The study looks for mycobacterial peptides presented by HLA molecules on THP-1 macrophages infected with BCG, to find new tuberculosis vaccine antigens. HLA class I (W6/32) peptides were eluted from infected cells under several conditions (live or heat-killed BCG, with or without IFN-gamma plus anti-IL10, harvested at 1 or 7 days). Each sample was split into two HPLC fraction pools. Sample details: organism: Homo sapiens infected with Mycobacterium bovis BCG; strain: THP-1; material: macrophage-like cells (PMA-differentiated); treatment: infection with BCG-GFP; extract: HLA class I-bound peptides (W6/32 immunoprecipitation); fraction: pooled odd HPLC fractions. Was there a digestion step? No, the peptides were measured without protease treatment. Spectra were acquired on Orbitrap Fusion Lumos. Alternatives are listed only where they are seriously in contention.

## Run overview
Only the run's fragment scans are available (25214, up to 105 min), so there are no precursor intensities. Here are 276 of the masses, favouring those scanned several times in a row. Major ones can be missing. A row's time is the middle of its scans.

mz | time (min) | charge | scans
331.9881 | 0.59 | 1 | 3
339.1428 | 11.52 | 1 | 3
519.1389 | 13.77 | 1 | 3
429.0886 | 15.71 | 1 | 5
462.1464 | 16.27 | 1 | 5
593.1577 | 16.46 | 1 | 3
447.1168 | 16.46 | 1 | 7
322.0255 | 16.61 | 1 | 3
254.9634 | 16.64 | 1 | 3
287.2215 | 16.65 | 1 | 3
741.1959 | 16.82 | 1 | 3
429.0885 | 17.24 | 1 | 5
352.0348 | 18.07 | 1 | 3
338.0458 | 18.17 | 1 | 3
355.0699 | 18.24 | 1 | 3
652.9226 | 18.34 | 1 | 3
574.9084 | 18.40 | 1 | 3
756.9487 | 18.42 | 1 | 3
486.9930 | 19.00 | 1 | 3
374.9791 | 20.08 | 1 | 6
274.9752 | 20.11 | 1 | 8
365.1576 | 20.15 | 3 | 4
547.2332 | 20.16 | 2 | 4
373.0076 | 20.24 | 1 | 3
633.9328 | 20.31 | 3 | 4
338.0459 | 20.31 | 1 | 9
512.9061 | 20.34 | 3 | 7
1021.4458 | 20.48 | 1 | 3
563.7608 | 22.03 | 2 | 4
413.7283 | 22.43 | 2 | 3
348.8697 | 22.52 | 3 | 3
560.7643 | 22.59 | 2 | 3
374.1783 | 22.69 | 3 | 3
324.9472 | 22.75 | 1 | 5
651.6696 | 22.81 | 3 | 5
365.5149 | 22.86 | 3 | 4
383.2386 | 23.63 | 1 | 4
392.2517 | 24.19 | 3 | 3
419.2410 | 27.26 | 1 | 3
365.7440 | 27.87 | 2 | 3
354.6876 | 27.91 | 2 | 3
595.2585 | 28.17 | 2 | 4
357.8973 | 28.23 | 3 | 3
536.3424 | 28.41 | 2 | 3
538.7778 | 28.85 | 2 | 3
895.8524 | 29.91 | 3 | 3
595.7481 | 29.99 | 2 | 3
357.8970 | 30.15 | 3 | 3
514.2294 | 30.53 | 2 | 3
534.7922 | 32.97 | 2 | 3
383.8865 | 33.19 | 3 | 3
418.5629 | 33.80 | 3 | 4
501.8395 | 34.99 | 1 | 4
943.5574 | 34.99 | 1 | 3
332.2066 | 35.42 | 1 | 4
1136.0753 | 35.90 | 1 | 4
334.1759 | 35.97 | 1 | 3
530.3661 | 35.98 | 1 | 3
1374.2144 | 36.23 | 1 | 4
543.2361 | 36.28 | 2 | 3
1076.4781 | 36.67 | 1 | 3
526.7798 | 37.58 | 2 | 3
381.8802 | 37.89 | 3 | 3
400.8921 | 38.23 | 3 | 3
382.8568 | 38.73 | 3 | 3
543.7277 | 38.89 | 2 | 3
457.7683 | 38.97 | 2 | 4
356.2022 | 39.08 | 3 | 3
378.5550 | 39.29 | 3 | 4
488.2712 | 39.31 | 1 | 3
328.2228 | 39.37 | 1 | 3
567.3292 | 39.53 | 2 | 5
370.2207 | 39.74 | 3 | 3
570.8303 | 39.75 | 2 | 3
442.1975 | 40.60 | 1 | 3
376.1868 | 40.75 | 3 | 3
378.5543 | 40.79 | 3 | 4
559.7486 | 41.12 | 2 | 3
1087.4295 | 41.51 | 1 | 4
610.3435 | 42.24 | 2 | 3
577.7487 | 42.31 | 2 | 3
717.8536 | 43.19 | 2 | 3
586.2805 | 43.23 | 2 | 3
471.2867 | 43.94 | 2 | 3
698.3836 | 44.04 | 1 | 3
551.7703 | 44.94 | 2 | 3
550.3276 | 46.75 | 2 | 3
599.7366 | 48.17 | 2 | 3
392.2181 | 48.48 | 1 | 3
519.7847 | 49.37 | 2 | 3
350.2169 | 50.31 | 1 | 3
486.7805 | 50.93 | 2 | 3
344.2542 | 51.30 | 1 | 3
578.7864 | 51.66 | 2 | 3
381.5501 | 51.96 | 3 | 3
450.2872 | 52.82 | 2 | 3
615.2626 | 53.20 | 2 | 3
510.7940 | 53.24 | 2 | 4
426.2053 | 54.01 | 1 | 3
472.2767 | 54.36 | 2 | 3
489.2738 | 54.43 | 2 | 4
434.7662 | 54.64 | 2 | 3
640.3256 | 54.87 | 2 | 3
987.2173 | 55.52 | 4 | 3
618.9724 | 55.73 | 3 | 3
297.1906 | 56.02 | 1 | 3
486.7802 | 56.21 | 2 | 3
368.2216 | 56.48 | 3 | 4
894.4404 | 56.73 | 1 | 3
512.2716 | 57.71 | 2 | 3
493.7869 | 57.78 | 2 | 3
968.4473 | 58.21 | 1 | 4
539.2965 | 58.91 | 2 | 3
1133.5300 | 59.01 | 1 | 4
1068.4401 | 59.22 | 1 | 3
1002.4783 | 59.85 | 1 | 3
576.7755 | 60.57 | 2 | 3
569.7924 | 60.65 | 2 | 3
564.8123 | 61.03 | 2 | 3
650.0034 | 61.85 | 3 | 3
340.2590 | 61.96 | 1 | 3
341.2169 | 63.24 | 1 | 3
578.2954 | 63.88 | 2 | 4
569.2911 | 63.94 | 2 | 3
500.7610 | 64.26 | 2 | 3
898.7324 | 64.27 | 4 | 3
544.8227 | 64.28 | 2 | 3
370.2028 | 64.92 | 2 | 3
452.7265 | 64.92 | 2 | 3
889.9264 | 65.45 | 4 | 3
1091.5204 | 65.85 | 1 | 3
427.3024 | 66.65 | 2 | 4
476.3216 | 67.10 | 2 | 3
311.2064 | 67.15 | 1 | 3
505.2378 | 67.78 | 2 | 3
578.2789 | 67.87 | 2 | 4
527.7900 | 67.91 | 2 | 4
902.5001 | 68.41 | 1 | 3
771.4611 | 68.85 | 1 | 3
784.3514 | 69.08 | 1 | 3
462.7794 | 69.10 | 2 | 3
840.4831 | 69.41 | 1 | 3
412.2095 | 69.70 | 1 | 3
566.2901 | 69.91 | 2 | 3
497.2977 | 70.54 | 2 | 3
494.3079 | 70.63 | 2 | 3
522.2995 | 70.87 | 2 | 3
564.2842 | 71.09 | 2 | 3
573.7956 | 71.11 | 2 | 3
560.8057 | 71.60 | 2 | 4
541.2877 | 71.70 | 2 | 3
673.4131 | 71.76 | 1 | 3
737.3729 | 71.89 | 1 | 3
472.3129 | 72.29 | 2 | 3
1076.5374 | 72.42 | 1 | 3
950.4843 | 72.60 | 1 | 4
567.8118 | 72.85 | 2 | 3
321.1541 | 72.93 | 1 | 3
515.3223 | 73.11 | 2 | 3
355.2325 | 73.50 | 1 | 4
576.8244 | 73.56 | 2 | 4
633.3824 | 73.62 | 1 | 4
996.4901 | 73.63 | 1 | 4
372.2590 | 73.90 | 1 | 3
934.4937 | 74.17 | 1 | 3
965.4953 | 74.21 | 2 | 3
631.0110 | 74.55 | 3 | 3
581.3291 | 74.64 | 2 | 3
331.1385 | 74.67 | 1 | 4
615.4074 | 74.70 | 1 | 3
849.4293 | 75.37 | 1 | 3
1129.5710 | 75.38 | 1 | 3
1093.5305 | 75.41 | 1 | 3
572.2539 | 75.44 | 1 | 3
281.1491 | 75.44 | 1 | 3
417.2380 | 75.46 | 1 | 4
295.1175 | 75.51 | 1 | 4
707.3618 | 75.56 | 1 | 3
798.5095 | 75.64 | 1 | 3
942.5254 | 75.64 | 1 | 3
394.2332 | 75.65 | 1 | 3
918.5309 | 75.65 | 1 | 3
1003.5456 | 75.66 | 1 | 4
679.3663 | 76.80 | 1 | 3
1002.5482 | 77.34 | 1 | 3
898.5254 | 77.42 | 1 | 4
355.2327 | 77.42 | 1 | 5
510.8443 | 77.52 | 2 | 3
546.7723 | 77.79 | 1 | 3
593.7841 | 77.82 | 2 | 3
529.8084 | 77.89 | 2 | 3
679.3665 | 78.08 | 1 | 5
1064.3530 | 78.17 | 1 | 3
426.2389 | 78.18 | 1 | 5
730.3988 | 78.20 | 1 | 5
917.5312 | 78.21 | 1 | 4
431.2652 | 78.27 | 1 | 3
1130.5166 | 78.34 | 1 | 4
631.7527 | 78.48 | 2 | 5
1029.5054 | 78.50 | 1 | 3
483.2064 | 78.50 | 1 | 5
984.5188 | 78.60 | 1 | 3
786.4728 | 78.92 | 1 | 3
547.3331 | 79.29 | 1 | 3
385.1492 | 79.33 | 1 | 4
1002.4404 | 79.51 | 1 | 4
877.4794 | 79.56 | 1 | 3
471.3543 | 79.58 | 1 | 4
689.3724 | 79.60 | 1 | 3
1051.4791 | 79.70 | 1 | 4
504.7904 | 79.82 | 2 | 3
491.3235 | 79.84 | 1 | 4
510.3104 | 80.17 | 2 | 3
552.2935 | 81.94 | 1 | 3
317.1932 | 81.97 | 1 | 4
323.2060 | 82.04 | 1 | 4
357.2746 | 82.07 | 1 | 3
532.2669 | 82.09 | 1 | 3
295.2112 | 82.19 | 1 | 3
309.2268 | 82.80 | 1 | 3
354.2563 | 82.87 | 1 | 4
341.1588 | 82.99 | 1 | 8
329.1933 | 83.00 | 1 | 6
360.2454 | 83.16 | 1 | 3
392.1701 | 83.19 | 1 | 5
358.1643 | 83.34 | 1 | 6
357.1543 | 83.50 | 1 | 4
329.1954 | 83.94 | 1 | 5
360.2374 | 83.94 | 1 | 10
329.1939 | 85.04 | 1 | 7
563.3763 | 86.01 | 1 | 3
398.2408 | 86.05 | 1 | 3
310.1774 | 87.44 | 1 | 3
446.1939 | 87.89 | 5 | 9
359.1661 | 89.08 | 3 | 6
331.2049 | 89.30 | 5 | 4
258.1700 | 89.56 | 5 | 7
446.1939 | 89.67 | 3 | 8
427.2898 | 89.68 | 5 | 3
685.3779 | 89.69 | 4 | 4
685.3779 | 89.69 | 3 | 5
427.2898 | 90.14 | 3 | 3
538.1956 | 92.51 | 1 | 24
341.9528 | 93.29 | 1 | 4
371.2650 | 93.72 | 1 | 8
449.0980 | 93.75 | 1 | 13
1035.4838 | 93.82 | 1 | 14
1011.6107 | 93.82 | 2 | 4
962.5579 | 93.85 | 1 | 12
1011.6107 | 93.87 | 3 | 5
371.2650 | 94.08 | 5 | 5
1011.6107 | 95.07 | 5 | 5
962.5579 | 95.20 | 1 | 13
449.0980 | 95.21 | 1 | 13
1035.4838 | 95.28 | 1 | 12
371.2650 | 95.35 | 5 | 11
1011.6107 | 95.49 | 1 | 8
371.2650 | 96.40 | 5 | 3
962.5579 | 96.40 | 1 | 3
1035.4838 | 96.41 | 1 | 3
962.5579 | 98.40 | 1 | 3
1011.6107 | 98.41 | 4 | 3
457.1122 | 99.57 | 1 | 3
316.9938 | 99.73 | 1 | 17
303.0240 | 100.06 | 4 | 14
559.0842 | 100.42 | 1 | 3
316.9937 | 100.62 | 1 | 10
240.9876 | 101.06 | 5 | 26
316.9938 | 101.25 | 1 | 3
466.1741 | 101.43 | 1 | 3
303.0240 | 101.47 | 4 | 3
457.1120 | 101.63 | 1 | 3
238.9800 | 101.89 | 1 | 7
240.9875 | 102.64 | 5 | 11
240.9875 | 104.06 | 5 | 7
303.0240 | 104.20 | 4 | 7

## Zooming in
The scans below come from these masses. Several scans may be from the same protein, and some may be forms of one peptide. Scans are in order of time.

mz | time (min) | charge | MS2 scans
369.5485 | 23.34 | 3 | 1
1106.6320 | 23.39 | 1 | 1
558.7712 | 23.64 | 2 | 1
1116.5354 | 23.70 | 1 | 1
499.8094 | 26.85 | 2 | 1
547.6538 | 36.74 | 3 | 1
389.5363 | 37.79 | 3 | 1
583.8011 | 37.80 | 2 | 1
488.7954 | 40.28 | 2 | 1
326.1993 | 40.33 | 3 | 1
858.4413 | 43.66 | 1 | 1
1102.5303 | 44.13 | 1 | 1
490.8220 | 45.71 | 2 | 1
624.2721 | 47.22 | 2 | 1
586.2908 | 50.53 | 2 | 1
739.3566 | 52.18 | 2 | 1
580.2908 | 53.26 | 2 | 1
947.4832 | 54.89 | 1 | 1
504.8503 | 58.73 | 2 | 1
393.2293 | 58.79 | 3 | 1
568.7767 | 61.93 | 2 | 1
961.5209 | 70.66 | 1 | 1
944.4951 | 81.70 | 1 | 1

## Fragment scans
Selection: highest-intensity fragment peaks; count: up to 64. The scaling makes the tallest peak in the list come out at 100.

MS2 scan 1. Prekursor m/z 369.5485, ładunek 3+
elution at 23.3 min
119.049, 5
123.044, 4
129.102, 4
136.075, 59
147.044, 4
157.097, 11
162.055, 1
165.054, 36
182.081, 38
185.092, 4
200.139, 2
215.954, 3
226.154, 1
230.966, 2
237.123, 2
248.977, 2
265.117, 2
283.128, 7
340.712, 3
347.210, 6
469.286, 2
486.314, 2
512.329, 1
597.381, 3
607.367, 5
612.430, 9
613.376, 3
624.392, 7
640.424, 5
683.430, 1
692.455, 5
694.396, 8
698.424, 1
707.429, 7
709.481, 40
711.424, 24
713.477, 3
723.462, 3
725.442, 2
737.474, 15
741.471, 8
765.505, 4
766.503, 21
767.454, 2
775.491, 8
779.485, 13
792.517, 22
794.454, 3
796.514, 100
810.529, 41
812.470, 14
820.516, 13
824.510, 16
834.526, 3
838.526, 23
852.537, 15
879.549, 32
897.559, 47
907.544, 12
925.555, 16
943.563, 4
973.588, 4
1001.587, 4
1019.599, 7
Annotation: 182.081 is y1, 283.128 is y2, 794.454 is y6, 1019.599 is y8, 185.092 is b2, 157.097 is b3 2+, 469.286 is b4, 597.381 is b5, 711.424 is b6, 824.510 is b7, 925.555 is b8, 265.117 is y2-H2O, 1001.587 is y8-H2O, 694.396 is b6-NH3, 347.210 is b6-H2O 2+, 907.544 is b8-H2O, 683.430 is a6, 796.514 is a7, 897.559 is a8, 512.329 is int RKNI, 624.392 is int PKRKN, 737.474 is int PKRKNI, 136.075 is immonium Y
Putative peptide: SPKRKNITY, probability 0.99

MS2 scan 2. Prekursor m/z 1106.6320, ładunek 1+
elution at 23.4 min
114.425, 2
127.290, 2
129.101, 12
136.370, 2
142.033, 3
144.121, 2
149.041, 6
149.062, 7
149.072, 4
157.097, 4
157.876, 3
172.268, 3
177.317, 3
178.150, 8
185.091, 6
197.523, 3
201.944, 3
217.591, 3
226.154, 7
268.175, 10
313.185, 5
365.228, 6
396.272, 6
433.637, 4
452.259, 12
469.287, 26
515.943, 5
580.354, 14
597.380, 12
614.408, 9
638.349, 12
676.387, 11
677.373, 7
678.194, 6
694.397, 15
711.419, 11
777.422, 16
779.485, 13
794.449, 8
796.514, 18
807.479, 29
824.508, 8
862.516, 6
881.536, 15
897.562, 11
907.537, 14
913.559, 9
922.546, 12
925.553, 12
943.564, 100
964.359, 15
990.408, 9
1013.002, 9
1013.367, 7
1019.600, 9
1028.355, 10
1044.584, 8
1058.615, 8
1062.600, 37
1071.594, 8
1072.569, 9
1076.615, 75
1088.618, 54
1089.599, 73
The same neutral mass as scan 1, in a different charge state and at about the same time. The peaks in common include scan 1's b2, b4, b5, b6, b7, b8, y6 and y8.
Annotation: 638.349 is y5, 794.449 is y6, 922.546 is y7, 1019.600 is y8, 185.091 is b2, 313.185 is b3, 469.287 is b4, 597.380 is b5, 711.419 is b6, 824.508 is b7, 925.553 is b8, 777.422 is y6-NH3, 452.259 is b4-NH3, 580.354 is b5-NH3, 694.397 is b6-NH3, 807.479 is b7-NH3, 907.537 is b8-H2O, 157.097 is a2, 796.514 is a7, 897.562 is a8, 1088.618 is parent-H2O, 1089.599 is parent-NH3, 226.154 is int PK
Putative peptide: SPKRKNITY, probability 0.99

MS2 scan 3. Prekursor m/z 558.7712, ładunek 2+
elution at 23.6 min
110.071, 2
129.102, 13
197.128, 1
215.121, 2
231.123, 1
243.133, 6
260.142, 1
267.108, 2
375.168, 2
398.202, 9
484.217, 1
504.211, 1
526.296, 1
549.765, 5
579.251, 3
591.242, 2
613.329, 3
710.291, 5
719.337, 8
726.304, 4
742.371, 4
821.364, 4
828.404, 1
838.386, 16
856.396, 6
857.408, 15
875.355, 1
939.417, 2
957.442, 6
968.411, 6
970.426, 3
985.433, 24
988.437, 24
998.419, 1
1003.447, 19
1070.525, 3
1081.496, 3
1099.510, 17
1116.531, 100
Annotation: 398.202 is y3, 526.296 is y4, 613.329 is y5, 742.371 is y6, 988.437 is y8, 260.142 is b2, 375.168 is b3, 504.211 is b4, 591.242 is b5, 719.337 is b6, 856.396 is b7, 985.433 is b8, 243.133 is y2-H2O, 970.426 is y8-H2O, 838.386 is b7-H2O, 968.411 is b8-NH3, 484.217 is b8-H2O 2+, 828.404 is a7, 957.442 is a8, 549.765 is parent-H2O 2+, 1116.531 is parent, 267.108 is int HE, 110.071 is immonium H
Putative peptide: KMDESKHEI, probability 0.99

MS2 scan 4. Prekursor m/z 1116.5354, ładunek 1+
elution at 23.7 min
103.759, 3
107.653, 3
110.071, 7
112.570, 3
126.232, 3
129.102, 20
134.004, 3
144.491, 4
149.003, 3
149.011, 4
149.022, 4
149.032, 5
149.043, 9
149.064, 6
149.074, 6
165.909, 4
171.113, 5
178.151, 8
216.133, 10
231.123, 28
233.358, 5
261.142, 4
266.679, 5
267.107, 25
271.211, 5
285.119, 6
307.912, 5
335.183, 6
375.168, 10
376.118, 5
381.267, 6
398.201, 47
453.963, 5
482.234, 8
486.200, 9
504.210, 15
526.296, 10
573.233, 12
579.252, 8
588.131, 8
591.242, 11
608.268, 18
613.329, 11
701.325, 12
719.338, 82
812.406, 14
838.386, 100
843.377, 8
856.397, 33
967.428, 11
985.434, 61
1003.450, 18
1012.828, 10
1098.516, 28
The same neutral mass as scan 3, in a different charge state and at about the same time. Shared peaks include that scan's b4, b5, b6, b7, b8, y3, y4 and y5.
Annotation: 261.142 is y2, 398.201 is y3, 526.296 is y4, 613.329 is y5, 375.168 is b3, 504.210 is b4, 591.242 is b5, 719.338 is b6, 856.397 is b7, 985.434 is b8, 486.200 is b4-H2O, 573.233 is b5-H2O, 701.325 is b6-H2O, 838.386 is b7-H2O, 967.428 is b8-H2O, 1098.516 is parent-H2O, 216.133 is int SK, 267.107 is int HE, 376.118 is int MDE, 482.234 is int ESKH, 110.071 is immonium H
Putative peptide: KMDESKHEI, probability 0.99

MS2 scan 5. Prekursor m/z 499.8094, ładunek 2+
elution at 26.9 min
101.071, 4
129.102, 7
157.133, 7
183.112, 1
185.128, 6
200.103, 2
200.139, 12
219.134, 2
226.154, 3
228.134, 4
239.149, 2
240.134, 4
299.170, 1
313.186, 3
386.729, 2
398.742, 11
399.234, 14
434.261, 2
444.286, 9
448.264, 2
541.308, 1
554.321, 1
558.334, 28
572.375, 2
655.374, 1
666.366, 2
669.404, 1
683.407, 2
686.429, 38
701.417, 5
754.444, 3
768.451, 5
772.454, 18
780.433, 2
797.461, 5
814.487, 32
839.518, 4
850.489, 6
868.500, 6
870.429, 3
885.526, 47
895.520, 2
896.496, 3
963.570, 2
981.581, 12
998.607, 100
Annotation: 558.334 is y5, 686.429 is y6, 814.487 is y7, 885.526 is y8, 185.128 is b2, 313.186 is b3, 768.451 is b7, 434.261 is b8 2+, 541.308 is y5-NH3, 669.404 is y6-NH3, 797.461 is y7-NH3, 399.234 is y7-NH3 2+, 868.500 is y8-NH3, 850.489 is b8-NH3, 157.133 is a2, 998.607 is parent, 200.103 is int AQ, 101.071 is immonium Q
Putative peptide: LAQKNGRVL, probability 0.99
Looks chimeric with: NLAEKPKTV, 2+, precursor 500.30. Ions: 219.134 is y2, 228.134 is b2, 299.170 is b3, 572.375 is y5, 701.417 is y6, 772.454 is y7

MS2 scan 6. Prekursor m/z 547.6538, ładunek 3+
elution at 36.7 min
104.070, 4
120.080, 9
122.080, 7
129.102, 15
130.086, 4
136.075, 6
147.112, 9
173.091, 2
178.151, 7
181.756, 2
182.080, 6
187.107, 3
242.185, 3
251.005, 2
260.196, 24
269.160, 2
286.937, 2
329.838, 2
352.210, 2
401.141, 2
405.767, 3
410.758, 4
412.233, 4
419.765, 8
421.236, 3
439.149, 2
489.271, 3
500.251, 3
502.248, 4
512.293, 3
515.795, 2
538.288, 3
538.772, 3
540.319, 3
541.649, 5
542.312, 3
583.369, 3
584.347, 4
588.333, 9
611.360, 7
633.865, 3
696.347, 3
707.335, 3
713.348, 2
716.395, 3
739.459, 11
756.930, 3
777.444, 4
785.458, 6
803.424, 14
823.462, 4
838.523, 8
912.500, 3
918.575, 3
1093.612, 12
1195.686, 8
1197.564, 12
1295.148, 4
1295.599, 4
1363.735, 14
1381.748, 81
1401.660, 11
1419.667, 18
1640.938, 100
Annotation: 147.112 is y1, 260.196 is y2, 588.333 is y6, 716.395 is y7, 803.424 is y8, 515.795 is y10 2+, 785.458 is y15 2+, 512.293 is b5, 611.360 is b6, 739.459 is b7, 838.523 is b8, 419.765 is b8 2+, 1195.686 is b12, 633.865 is b13 2+, 1381.748 is b14, 129.102 is y1-H2O, 130.086 is y1-NH3, 242.185 is y2-H2O, 410.758 is b8-H2O 2+, 1363.735 is b14-H2O, 583.369 is a6, 541.649 is parent-H2O 3+, 1640.938 is parent, 187.107 is int VS
Putative peptide: AGLNRVKVSQAAADLK, probability 0.99

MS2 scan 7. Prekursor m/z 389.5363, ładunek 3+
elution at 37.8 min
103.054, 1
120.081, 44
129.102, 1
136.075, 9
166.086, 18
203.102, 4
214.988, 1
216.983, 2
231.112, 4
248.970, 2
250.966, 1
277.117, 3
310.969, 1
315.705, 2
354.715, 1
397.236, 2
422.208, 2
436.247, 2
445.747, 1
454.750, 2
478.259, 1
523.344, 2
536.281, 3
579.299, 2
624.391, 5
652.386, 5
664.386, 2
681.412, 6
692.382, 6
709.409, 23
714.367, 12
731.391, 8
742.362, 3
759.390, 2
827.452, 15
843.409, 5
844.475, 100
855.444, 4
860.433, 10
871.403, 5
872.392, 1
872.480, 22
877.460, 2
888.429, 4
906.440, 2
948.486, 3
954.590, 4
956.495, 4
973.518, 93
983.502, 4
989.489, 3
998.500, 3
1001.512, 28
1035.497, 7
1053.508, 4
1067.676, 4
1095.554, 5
Annotation: 166.086 is y1, 1053.508 is y8, 523.344 is b4, 652.386 is b5, 709.409 is b6, 1001.512 is b8, 277.117 is y2-H2O, 1035.497 is y8-H2O, 692.382 is b6-NH3, 855.444 is b7-NH3, 983.502 is b8-H2O, 624.391 is a5, 681.412 is a6, 973.518 is a8, 759.390 is int PRREGY, 120.081 is immonium F, 136.075 is immonium Y
Putative peptide: LPRREGYEF, probability 0.99

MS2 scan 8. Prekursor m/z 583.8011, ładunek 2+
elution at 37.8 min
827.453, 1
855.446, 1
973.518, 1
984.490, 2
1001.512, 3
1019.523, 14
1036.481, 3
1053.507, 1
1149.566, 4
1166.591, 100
Annotation: 1053.507 is y8, 1001.512 is b8, 1036.481 is y8-NH3, 855.446 is b7-NH3, 984.490 is b8-NH3, 973.518 is a8, 1166.591 is parent
Putative peptide: LPRREGYEF, probability 0.90

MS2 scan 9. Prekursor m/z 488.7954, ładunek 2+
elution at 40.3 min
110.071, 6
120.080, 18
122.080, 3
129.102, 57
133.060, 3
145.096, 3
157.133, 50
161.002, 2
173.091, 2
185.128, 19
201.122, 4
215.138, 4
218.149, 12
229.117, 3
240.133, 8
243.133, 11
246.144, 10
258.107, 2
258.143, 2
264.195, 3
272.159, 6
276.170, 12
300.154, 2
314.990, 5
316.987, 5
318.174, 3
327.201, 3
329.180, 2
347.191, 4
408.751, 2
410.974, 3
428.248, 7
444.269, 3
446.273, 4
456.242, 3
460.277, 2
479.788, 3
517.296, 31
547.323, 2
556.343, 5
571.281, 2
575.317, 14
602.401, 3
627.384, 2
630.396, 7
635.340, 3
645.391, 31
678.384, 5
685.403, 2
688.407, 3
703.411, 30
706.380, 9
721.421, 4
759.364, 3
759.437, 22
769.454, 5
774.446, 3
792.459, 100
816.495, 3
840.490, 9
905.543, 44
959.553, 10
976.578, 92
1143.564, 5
Annotation: 218.149 is y2, 347.191 is y3, 460.277 is y4, 517.296 is y5, 645.391 is y6, 792.459 is y7, 905.543 is y8, 185.128 is b2, 630.396 is b6, 759.437 is b7, 444.269 is b8 2+, 201.122 is y2-NH3, 329.180 is y3-H2O, 627.384 is y6-H2O, 774.446 is y7-H2O, 157.133 is a2, 602.401 is a6, 479.788 is parent-H2O 2+, 976.578 is parent, 215.138 is int LE-CO, 240.133 is int EK-H2O, 243.133 is int LE, 258.143 is int EK, 276.170 is int FK, 300.154 is int GLE, 428.248 is int KGLE, 446.273 is int LFKG, 120.080 is immonium F
Putative peptide: ALFKGLEKA, probability 0.99

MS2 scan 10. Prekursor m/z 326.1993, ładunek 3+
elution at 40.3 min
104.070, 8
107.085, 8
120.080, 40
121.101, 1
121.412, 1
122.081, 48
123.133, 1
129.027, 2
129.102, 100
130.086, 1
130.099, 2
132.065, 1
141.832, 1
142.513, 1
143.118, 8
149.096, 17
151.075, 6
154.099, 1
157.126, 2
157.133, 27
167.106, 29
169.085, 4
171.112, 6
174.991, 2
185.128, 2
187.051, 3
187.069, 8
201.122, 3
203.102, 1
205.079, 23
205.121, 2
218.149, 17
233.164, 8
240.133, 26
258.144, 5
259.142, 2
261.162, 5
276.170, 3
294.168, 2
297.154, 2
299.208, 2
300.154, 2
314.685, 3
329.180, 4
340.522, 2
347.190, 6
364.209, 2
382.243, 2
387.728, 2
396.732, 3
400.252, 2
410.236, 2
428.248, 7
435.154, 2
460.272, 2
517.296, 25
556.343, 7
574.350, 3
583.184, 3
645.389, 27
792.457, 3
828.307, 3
Same neutral mass as scan 9, in a different charge state and at about the same time. Shared peaks include that scan's b2, y2, y3, y4, y5, y6 and y7.
Annotation: 218.149 is y2, 347.190 is y3, 460.272 is y4, 517.296 is y5, 645.389 is y6, 792.457 is y7, 396.732 is y7 2+, 185.128 is b2, 201.122 is y2-NH3, 329.180 is y3-H2O, 314.685 is y6-NH3 2+, 387.728 is y7-H2O 2+, 157.133 is a2, 299.208 is int KGL, 300.154 is int GLE, 428.248 is int KGLE, 120.080 is immonium F
Putative peptide: ALFKGLEKA, probability 0.99

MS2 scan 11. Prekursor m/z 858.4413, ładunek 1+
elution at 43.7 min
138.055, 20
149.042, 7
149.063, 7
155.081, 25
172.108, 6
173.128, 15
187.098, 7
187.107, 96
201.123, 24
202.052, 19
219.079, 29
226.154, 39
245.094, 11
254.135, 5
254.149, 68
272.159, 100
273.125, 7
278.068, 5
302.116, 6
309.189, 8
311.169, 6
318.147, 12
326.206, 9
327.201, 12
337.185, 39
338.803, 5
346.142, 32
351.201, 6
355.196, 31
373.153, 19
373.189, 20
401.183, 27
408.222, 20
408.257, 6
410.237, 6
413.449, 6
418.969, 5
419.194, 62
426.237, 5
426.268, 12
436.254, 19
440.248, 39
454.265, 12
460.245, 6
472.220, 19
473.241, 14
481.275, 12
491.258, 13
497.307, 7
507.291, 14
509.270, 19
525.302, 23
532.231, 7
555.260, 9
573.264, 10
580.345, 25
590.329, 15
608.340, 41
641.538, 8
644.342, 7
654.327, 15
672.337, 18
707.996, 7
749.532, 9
Annotation: 187.107 is y2, 440.248 is y5, 201.123 is b2, 272.159 is b3, 419.194 is b4, 573.264 is b6, 672.337 is b7, 355.196 is b4-CH4SO, 401.183 is b4-H2O, 509.270 is b6-CH4SO, 555.260 is b6-H2O, 608.340 is b7-CH4SO, 654.327 is b7-H2O, 173.128 is a2, 644.342 is a7, 254.149 is int PGV, 302.116 is int M(+15.99)PG, 318.147 is int VAM(+15.99), 351.201 is int PGVP, 373.153 is int AM(+15.99)PG
Putative peptide: TVAM(+15.99)PGVPA, probability 0.99

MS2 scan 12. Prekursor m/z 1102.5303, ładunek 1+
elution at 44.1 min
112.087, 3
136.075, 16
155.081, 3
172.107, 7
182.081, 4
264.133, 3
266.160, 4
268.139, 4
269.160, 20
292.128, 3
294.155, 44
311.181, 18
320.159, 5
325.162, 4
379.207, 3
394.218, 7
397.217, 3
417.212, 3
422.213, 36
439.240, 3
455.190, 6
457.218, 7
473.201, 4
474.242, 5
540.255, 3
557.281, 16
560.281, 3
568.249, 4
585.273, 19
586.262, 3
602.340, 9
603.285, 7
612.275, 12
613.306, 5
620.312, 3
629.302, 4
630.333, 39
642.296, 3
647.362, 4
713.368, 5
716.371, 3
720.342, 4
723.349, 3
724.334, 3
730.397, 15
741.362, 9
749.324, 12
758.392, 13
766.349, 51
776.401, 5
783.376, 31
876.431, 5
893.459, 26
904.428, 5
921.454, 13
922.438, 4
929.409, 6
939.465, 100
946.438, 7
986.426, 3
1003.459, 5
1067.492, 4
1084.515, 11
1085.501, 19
Annotation: 182.081 is y1, 473.201 is y3, 629.302 is y4, 783.376 is y6, 946.438 is y7, 1003.459 is y8, 320.159 is b3, 417.212 is b4, 630.333 is b6, 758.392 is b7, 921.454 is b8, 455.190 is y3-H2O, 612.275 is y4-NH3, 766.349 is y6-NH3, 929.409 is y7-NH3, 986.426 is y8-NH3, 613.306 is b6-NH3, 741.362 is b7-NH3, 904.428 is b8-NH3, 602.340 is a6, 730.397 is a7, 893.459 is a8, 1084.515 is parent-H2O, 1085.501 is parent-NH3, 311.181 is int PGR, 439.240 is int PGRQ, 474.242 is int YPGR, 112.087 is immonium R-NH3, 136.075 is immonium Y
Putative peptide: VGYPGRQYY, probability 0.99

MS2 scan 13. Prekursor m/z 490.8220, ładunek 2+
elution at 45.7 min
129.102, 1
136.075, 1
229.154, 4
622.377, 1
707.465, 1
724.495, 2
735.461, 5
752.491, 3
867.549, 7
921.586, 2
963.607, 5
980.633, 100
Annotation: 229.154 is y2, 752.491 is b7, 622.377 is b6-NH3, 735.461 is b7-NH3, 724.495 is a7, 980.633 is parent
Putative peptide: RAARALLPL, probability 0.60; alternatively anything else, probability 0.40

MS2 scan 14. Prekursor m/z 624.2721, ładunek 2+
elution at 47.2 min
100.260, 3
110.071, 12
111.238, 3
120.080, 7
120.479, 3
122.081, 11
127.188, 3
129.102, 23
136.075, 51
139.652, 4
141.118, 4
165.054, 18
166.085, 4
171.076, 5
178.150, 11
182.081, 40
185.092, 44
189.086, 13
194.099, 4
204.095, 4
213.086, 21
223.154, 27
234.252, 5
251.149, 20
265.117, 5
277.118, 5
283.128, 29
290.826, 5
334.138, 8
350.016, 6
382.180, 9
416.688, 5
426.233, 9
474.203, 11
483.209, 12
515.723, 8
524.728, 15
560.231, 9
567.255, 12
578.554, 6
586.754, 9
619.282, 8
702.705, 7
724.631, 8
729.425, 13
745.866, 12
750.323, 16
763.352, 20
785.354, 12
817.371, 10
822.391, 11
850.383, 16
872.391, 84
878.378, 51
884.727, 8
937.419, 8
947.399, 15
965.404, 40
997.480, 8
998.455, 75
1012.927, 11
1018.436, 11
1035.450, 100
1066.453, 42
Annotation: 182.081 is y1, 283.128 is y2, 785.354 is y6, 872.391 is y7, 1035.450 is y8, 213.086 is b2, 619.282 is b5, 750.323 is b6, 878.378 is b7, 965.404 is b8, 483.209 is b8 2+, 1066.453 is b9, 265.117 is y2-H2O, 1018.436 is y8-NH3, 947.399 is b8-H2O, 474.203 is b8-H2O 2+, 524.728 is b9-H2O 2+, 185.092 is a2, 850.383 is a7, 937.419 is a8, 171.076 is int ST-H2O, 189.086 is int ST, 763.352 is int PYSRMQ, 136.075 is immonium Y
Putative peptide: DPYSRMQSTY, probability 0.99

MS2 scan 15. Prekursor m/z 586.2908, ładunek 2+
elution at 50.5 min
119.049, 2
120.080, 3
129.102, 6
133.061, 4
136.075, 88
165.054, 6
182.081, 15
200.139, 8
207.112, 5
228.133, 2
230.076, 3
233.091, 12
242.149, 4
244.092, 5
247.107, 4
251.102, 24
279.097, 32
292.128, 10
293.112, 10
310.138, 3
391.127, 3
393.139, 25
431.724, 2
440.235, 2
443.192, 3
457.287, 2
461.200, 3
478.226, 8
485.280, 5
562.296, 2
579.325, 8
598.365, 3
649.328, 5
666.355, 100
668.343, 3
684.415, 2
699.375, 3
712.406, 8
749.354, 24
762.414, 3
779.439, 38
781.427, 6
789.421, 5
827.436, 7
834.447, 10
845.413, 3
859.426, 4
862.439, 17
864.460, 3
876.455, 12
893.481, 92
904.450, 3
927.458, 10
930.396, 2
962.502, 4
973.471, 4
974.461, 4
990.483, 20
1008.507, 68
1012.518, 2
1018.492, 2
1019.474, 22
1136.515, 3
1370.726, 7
Annotation: 182.081 is y1, 310.138 is y2, 579.325 is y4, 666.355 is y5, 779.439 is y6, 893.481 is y7, 1008.507 is y8, 279.097 is b2, 393.139 is b3, 749.354 is b6, 862.439 is b7, 431.724 is b7 2+, 292.128 is y2-H2O, 293.112 is y2-NH3, 562.296 is y4-NH3, 649.328 is y5-NH3, 762.414 is y6-NH3, 876.455 is y7-NH3, 845.413 is b7-NH3, 973.471 is b8-NH3, 251.102 is a2, 834.447 is a7, 200.139 is int NI-CO, 228.133 is int NI, 230.076 is int DN, 242.149 is int IQ, 485.280 is int SRIQ, 136.075 is immonium Y
Putative peptide: YDNISRIQY, probability 0.99

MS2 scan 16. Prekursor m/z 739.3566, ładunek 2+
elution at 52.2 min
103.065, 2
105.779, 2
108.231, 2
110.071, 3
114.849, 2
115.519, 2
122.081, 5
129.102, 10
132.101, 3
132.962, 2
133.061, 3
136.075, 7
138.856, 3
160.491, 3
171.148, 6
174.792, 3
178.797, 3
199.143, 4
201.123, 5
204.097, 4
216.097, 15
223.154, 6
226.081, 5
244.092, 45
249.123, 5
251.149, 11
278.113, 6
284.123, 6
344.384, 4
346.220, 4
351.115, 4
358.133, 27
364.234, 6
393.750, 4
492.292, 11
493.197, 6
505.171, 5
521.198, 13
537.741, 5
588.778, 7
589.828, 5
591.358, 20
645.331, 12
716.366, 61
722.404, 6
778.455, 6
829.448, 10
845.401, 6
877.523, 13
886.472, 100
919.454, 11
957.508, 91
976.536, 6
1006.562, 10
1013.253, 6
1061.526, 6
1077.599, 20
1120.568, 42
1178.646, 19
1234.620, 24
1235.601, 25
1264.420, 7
Annotation: 133.061 is y2, 204.097 is y3, 645.331 is y7, 716.366 is y8, 829.448 is y9, 886.472 is y10, 957.508 is y11, 1120.568 is y12, 1234.620 is y13, 244.092 is b2, 358.133 is b3, 521.198 is b4, 226.081 is b2-H2O, 216.097 is a2, 278.113 is int NY, 136.075 is immonium Y
Putative peptide: NENYAGIAARDVAGG, probability 0.99

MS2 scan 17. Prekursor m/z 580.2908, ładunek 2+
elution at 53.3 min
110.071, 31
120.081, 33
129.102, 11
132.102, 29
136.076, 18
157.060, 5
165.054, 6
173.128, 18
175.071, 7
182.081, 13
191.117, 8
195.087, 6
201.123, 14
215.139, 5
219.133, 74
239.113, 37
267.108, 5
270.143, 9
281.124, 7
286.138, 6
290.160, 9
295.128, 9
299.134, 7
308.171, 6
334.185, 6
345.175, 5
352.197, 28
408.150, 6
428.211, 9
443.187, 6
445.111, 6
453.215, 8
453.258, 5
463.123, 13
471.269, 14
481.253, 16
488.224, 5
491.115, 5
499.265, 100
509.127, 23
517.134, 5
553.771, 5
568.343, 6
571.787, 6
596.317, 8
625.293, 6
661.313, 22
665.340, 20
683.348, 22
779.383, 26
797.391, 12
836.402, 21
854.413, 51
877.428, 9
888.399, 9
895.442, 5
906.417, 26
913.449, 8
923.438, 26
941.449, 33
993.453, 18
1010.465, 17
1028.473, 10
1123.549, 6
Annotation: 132.102 is y1, 219.133 is y2, 661.313 is y7, 239.113 is b2, 352.197 is b3, 499.265 is b4, 596.317 is b5, 683.348 is b6, 797.391 is b7, 854.413 is b8, 941.449 is b9, 1028.473 is b10, 201.123 is y2-H2O, 345.175 is y4-H2O, 334.185 is b3-H2O, 481.253 is b4-H2O, 665.340 is b6-H2O, 779.383 is b7-H2O, 836.402 is b8-H2O, 923.438 is b9-H2O, 1010.465 is b10-H2O, 471.269 is a4, 913.449 is a9, 157.060 is int SS-H2O, 175.071 is int SS, 215.139 is int TI, 281.124 is int PSN-H2O, 299.134 is int PSN, 443.187 is int PSNGS, 110.071 is immonium H, 120.081 is immonium F
Putative peptide: HTIFPSNGSSL, probability 0.99

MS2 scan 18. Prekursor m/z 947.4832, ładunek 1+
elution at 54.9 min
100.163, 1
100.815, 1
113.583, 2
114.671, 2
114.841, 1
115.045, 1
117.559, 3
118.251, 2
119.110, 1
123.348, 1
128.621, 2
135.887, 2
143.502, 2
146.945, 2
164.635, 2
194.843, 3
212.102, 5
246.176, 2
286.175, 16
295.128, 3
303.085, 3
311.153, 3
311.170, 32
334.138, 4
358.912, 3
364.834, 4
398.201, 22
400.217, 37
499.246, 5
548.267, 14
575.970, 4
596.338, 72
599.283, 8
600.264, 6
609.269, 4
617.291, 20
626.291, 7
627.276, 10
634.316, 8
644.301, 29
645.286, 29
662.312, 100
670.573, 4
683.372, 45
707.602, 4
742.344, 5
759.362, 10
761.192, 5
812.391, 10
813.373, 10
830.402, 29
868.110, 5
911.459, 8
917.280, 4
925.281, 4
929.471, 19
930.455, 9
Annotation: 286.175 is y3, 400.217 is y4, 596.338 is y6, 683.372 is y7, 548.267 is b5, 662.312 is b6, 759.362 is b7, 830.402 is b8, 644.301 is b6-H2O, 645.286 is b6-NH3, 742.344 is b7-NH3, 812.391 is b8-H2O, 813.373 is b8-NH3, 634.316 is a6, 929.471 is parent-H2O, 930.455 is parent-NH3, 212.102 is int NP, 311.170 is int PVN, 398.201 is int SPVN
Putative peptide: YTSPVNPAV, probability 0.99

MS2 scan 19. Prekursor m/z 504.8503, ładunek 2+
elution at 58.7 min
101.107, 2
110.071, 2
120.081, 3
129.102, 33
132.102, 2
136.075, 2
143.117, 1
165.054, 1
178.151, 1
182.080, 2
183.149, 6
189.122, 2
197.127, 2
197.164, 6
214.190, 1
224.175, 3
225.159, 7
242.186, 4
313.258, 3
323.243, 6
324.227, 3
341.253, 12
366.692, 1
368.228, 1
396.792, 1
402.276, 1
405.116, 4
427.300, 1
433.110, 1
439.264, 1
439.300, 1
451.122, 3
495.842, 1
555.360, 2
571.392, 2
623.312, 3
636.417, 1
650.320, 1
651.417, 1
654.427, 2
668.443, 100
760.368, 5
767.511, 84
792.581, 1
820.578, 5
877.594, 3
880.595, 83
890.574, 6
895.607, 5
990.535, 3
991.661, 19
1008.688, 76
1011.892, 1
Annotation: 132.102 is y1, 189.122 is y2, 571.392 is y5, 668.443 is y6, 767.511 is y7, 880.595 is y8, 242.186 is b2, 341.253 is b3, 820.578 is b7, 877.594 is b8, 439.300 is b8 2+, 651.417 is y6-NH3, 224.175 is b2-H2O, 225.159 is b2-NH3, 323.243 is b3-H2O, 324.227 is b3-NH3, 402.276 is b7-NH3 2+, 101.107 is a1, 214.190 is a2, 313.258 is a3, 792.581 is a7, 495.842 is parent-H2O 2+, 1008.688 is parent, 197.127 is int VP
Putative peptide: KLVPRLLGI, probability 0.99

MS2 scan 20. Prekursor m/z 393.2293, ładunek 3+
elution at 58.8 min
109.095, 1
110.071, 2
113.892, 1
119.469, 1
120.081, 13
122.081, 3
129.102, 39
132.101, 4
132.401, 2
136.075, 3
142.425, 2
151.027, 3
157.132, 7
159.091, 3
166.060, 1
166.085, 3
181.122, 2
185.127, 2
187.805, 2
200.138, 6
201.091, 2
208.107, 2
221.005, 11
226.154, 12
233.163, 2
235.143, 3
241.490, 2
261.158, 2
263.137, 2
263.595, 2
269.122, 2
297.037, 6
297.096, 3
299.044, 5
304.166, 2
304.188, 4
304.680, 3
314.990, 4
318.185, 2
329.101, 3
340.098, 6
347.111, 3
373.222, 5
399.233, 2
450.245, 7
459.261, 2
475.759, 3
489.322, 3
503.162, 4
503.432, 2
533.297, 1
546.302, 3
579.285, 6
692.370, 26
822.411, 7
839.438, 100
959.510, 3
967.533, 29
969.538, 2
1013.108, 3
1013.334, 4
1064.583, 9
Annotation: 166.085 is y1, 450.245 is y3, 579.285 is y4, 692.370 is y5, 839.438 is y6, 967.533 is y7, 1064.583 is y8, 822.411 is y6-NH3, 475.759 is y7-NH3 2+, 235.143 is b4-NH3 2+, 226.154 is int PK, 233.163 is int FL-CO, 261.158 is int FL, 373.222 is int PKF, 399.233 is int LER, 546.302 is int FLER, 120.081 is immonium F
Putative peptide: LPKFLERQF, probability 0.99

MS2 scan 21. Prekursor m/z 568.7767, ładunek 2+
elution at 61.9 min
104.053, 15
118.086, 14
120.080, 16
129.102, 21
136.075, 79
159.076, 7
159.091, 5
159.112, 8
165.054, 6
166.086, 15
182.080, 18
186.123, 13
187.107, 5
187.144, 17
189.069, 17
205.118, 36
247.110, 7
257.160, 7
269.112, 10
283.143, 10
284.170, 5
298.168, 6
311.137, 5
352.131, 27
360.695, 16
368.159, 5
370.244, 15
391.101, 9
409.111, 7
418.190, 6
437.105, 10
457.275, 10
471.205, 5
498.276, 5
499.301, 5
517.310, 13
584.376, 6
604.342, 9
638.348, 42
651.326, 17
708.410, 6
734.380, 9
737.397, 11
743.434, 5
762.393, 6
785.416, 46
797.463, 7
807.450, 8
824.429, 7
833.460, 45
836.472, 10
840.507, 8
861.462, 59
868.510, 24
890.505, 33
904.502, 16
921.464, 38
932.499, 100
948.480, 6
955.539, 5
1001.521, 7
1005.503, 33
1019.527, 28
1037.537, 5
Annotation: 182.080 is y1, 269.112 is y2, 638.348 is y6, 785.416 is y7, 948.480 is y8, 1005.503 is y9, 189.069 is b2, 352.131 is b3, 257.160 is int AGK, 368.159 is int GYF, 370.244 is int AGKL, 104.053 is immonium M, 120.080 is immonium F, 136.075 is immonium Y
Putative peptide: MGYFAGKLSY, probability 0.99

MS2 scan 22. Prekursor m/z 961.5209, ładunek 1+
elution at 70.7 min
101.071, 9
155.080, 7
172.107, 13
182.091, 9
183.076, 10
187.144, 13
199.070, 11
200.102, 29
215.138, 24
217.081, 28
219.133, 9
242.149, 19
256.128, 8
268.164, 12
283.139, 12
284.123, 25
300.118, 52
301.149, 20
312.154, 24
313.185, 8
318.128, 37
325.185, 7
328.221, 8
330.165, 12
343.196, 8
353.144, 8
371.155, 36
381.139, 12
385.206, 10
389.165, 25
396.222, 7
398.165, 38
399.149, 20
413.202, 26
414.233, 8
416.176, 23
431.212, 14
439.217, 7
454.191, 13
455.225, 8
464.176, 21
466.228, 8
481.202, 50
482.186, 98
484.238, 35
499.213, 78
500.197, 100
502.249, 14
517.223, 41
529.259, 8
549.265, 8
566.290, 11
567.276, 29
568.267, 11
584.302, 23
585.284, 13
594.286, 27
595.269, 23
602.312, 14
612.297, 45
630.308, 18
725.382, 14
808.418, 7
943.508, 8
Annotation: 219.133 is y2, 200.102 is b2, 301.149 is b3, 416.176 is b4, 517.223 is b5, 630.308 is b6, 398.165 is b4-H2O, 399.149 is b4-NH3, 499.213 is b5-H2O, 500.197 is b5-NH3, 612.297 is b6-H2O, 725.382 is b7-H2O, 101.071 is a1, 172.107 is a2, 602.312 is a6, 943.508 is parent-H2O, 300.118 is int TDT-H2O, 312.154 is int DTI-H2O, 318.128 is int TDT, 328.221 is int TIL, 330.165 is int DTI, 389.165 is int ATDT, 431.212 is int TDTI
Putative peptide: QATDTILTV, probability 0.99

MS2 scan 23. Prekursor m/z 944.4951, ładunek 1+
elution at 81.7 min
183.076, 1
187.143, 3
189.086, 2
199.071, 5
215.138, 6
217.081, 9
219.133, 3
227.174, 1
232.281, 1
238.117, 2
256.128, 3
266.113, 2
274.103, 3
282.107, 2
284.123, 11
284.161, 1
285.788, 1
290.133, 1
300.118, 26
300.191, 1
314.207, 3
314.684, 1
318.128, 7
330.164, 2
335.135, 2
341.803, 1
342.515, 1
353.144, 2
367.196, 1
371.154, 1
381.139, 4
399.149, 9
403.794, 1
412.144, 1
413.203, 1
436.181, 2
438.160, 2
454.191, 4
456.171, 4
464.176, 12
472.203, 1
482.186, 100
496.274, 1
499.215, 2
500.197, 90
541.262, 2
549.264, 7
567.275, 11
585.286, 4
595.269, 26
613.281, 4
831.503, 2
Against scan 22, this peptide measures about 17.03 Da lighter. Recurring here: scan 22's y2. Shifted by that mass: scan 22's b2 to 183.076, b3 to 284.123, b4 to 399.149, b5 to 500.197, b6 to 613.281.
Annotation: 219.133 is y2, 183.076 is b2, 284.123 is b3, 399.149 is b4, 500.197 is b5, 613.281 is b6, 314.207 is y3-H2O, 381.139 is b4-H2O, 482.186 is b5-H2O, 595.269 is b6-H2O, 256.128 is a3, 371.154 is a4, 472.203 is a5, 585.286 is a6, 187.143 is int TI-CO, 189.086 is int TD-CO, 199.071 is int TD-H2O, 215.138 is int TI, 217.081 is int TD, 227.174 is int IL, 300.118 is int TDT-H2O, 318.128 is int TDT, 330.164 is int DTI
Putative peptide: (-17.03)-QATDTILTV, probability 0.99

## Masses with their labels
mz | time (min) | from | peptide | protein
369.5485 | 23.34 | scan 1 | SPKRKNITY | OCIAD1
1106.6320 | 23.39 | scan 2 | SPKRKNITY | OCIAD1
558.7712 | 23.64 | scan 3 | KMDESKHEI | TLN1
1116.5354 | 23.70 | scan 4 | KMDESKHEI | TLN1
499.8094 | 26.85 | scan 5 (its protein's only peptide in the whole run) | LAQKNGRVL | DUSP3 (rests on one peptide)
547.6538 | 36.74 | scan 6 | AGLNRVKVSQAAADLK | GNG5
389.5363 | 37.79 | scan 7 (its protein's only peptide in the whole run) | LPRREGYEF | ATPAF1 (rests on one peptide)
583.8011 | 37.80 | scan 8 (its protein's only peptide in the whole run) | LPRREGYEF | ATPAF1 (rests on one peptide)
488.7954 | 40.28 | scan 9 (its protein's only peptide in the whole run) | ALFKGLEKA | CATSPER1 (rests on one peptide)
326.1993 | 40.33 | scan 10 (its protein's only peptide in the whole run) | ALFKGLEKA | CATSPER1 (rests on one peptide)
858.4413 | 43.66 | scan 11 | TVAM(+15.99)PGVPA | BAG6
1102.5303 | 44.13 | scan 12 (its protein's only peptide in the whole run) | VGYPGRQYY | RHBDD1 (rests on one peptide)
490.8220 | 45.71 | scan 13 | RAARALLPL (uncertain) | COL6A1, if the peptide is right
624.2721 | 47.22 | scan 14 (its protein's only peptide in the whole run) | DPYSRMQSTY | STAU1 (rests on one peptide)
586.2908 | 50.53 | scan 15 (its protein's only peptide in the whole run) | YDNISRIQY | SETDB2 (rests on one peptide)
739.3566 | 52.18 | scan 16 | NENYAGIAARDVAGG | TLN1
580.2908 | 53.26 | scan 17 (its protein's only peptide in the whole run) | HTIFPSNGSSL | FLRT1 (rests on one peptide)
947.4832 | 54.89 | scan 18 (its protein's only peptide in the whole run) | YTSPVNPAV | TMEM258 (rests on one peptide)
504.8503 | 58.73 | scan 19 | KLVPRLLGI | TLN1 (or a close relative)
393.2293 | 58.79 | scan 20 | LPKFLERQF | SLCO2B1
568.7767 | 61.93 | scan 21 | MGYFAGKLSY | OCIAD1
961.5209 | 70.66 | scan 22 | QATDTILTV | TLN1
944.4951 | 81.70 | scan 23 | (-17.03)-QATDTILTV | TLN1

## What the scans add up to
- Scans 1, 2 and 21: 2 peptides of OCIA domain-containing protein 1 (OCIAD1, Q9NX40, Homo sapiens). These scans cover residues 85-94 and 191-199 of its 245 residues.
- Scans 3, 4, 16, 19, 22 and 23: 4 peptides of Talin-1 (TLN1, Q9Y490, Homo sapiens). These scans cover residues 324-332, 535-543, 800-808 and 1113-1127 of its 2541 residues. 1 of the peptides could also come from a close relative.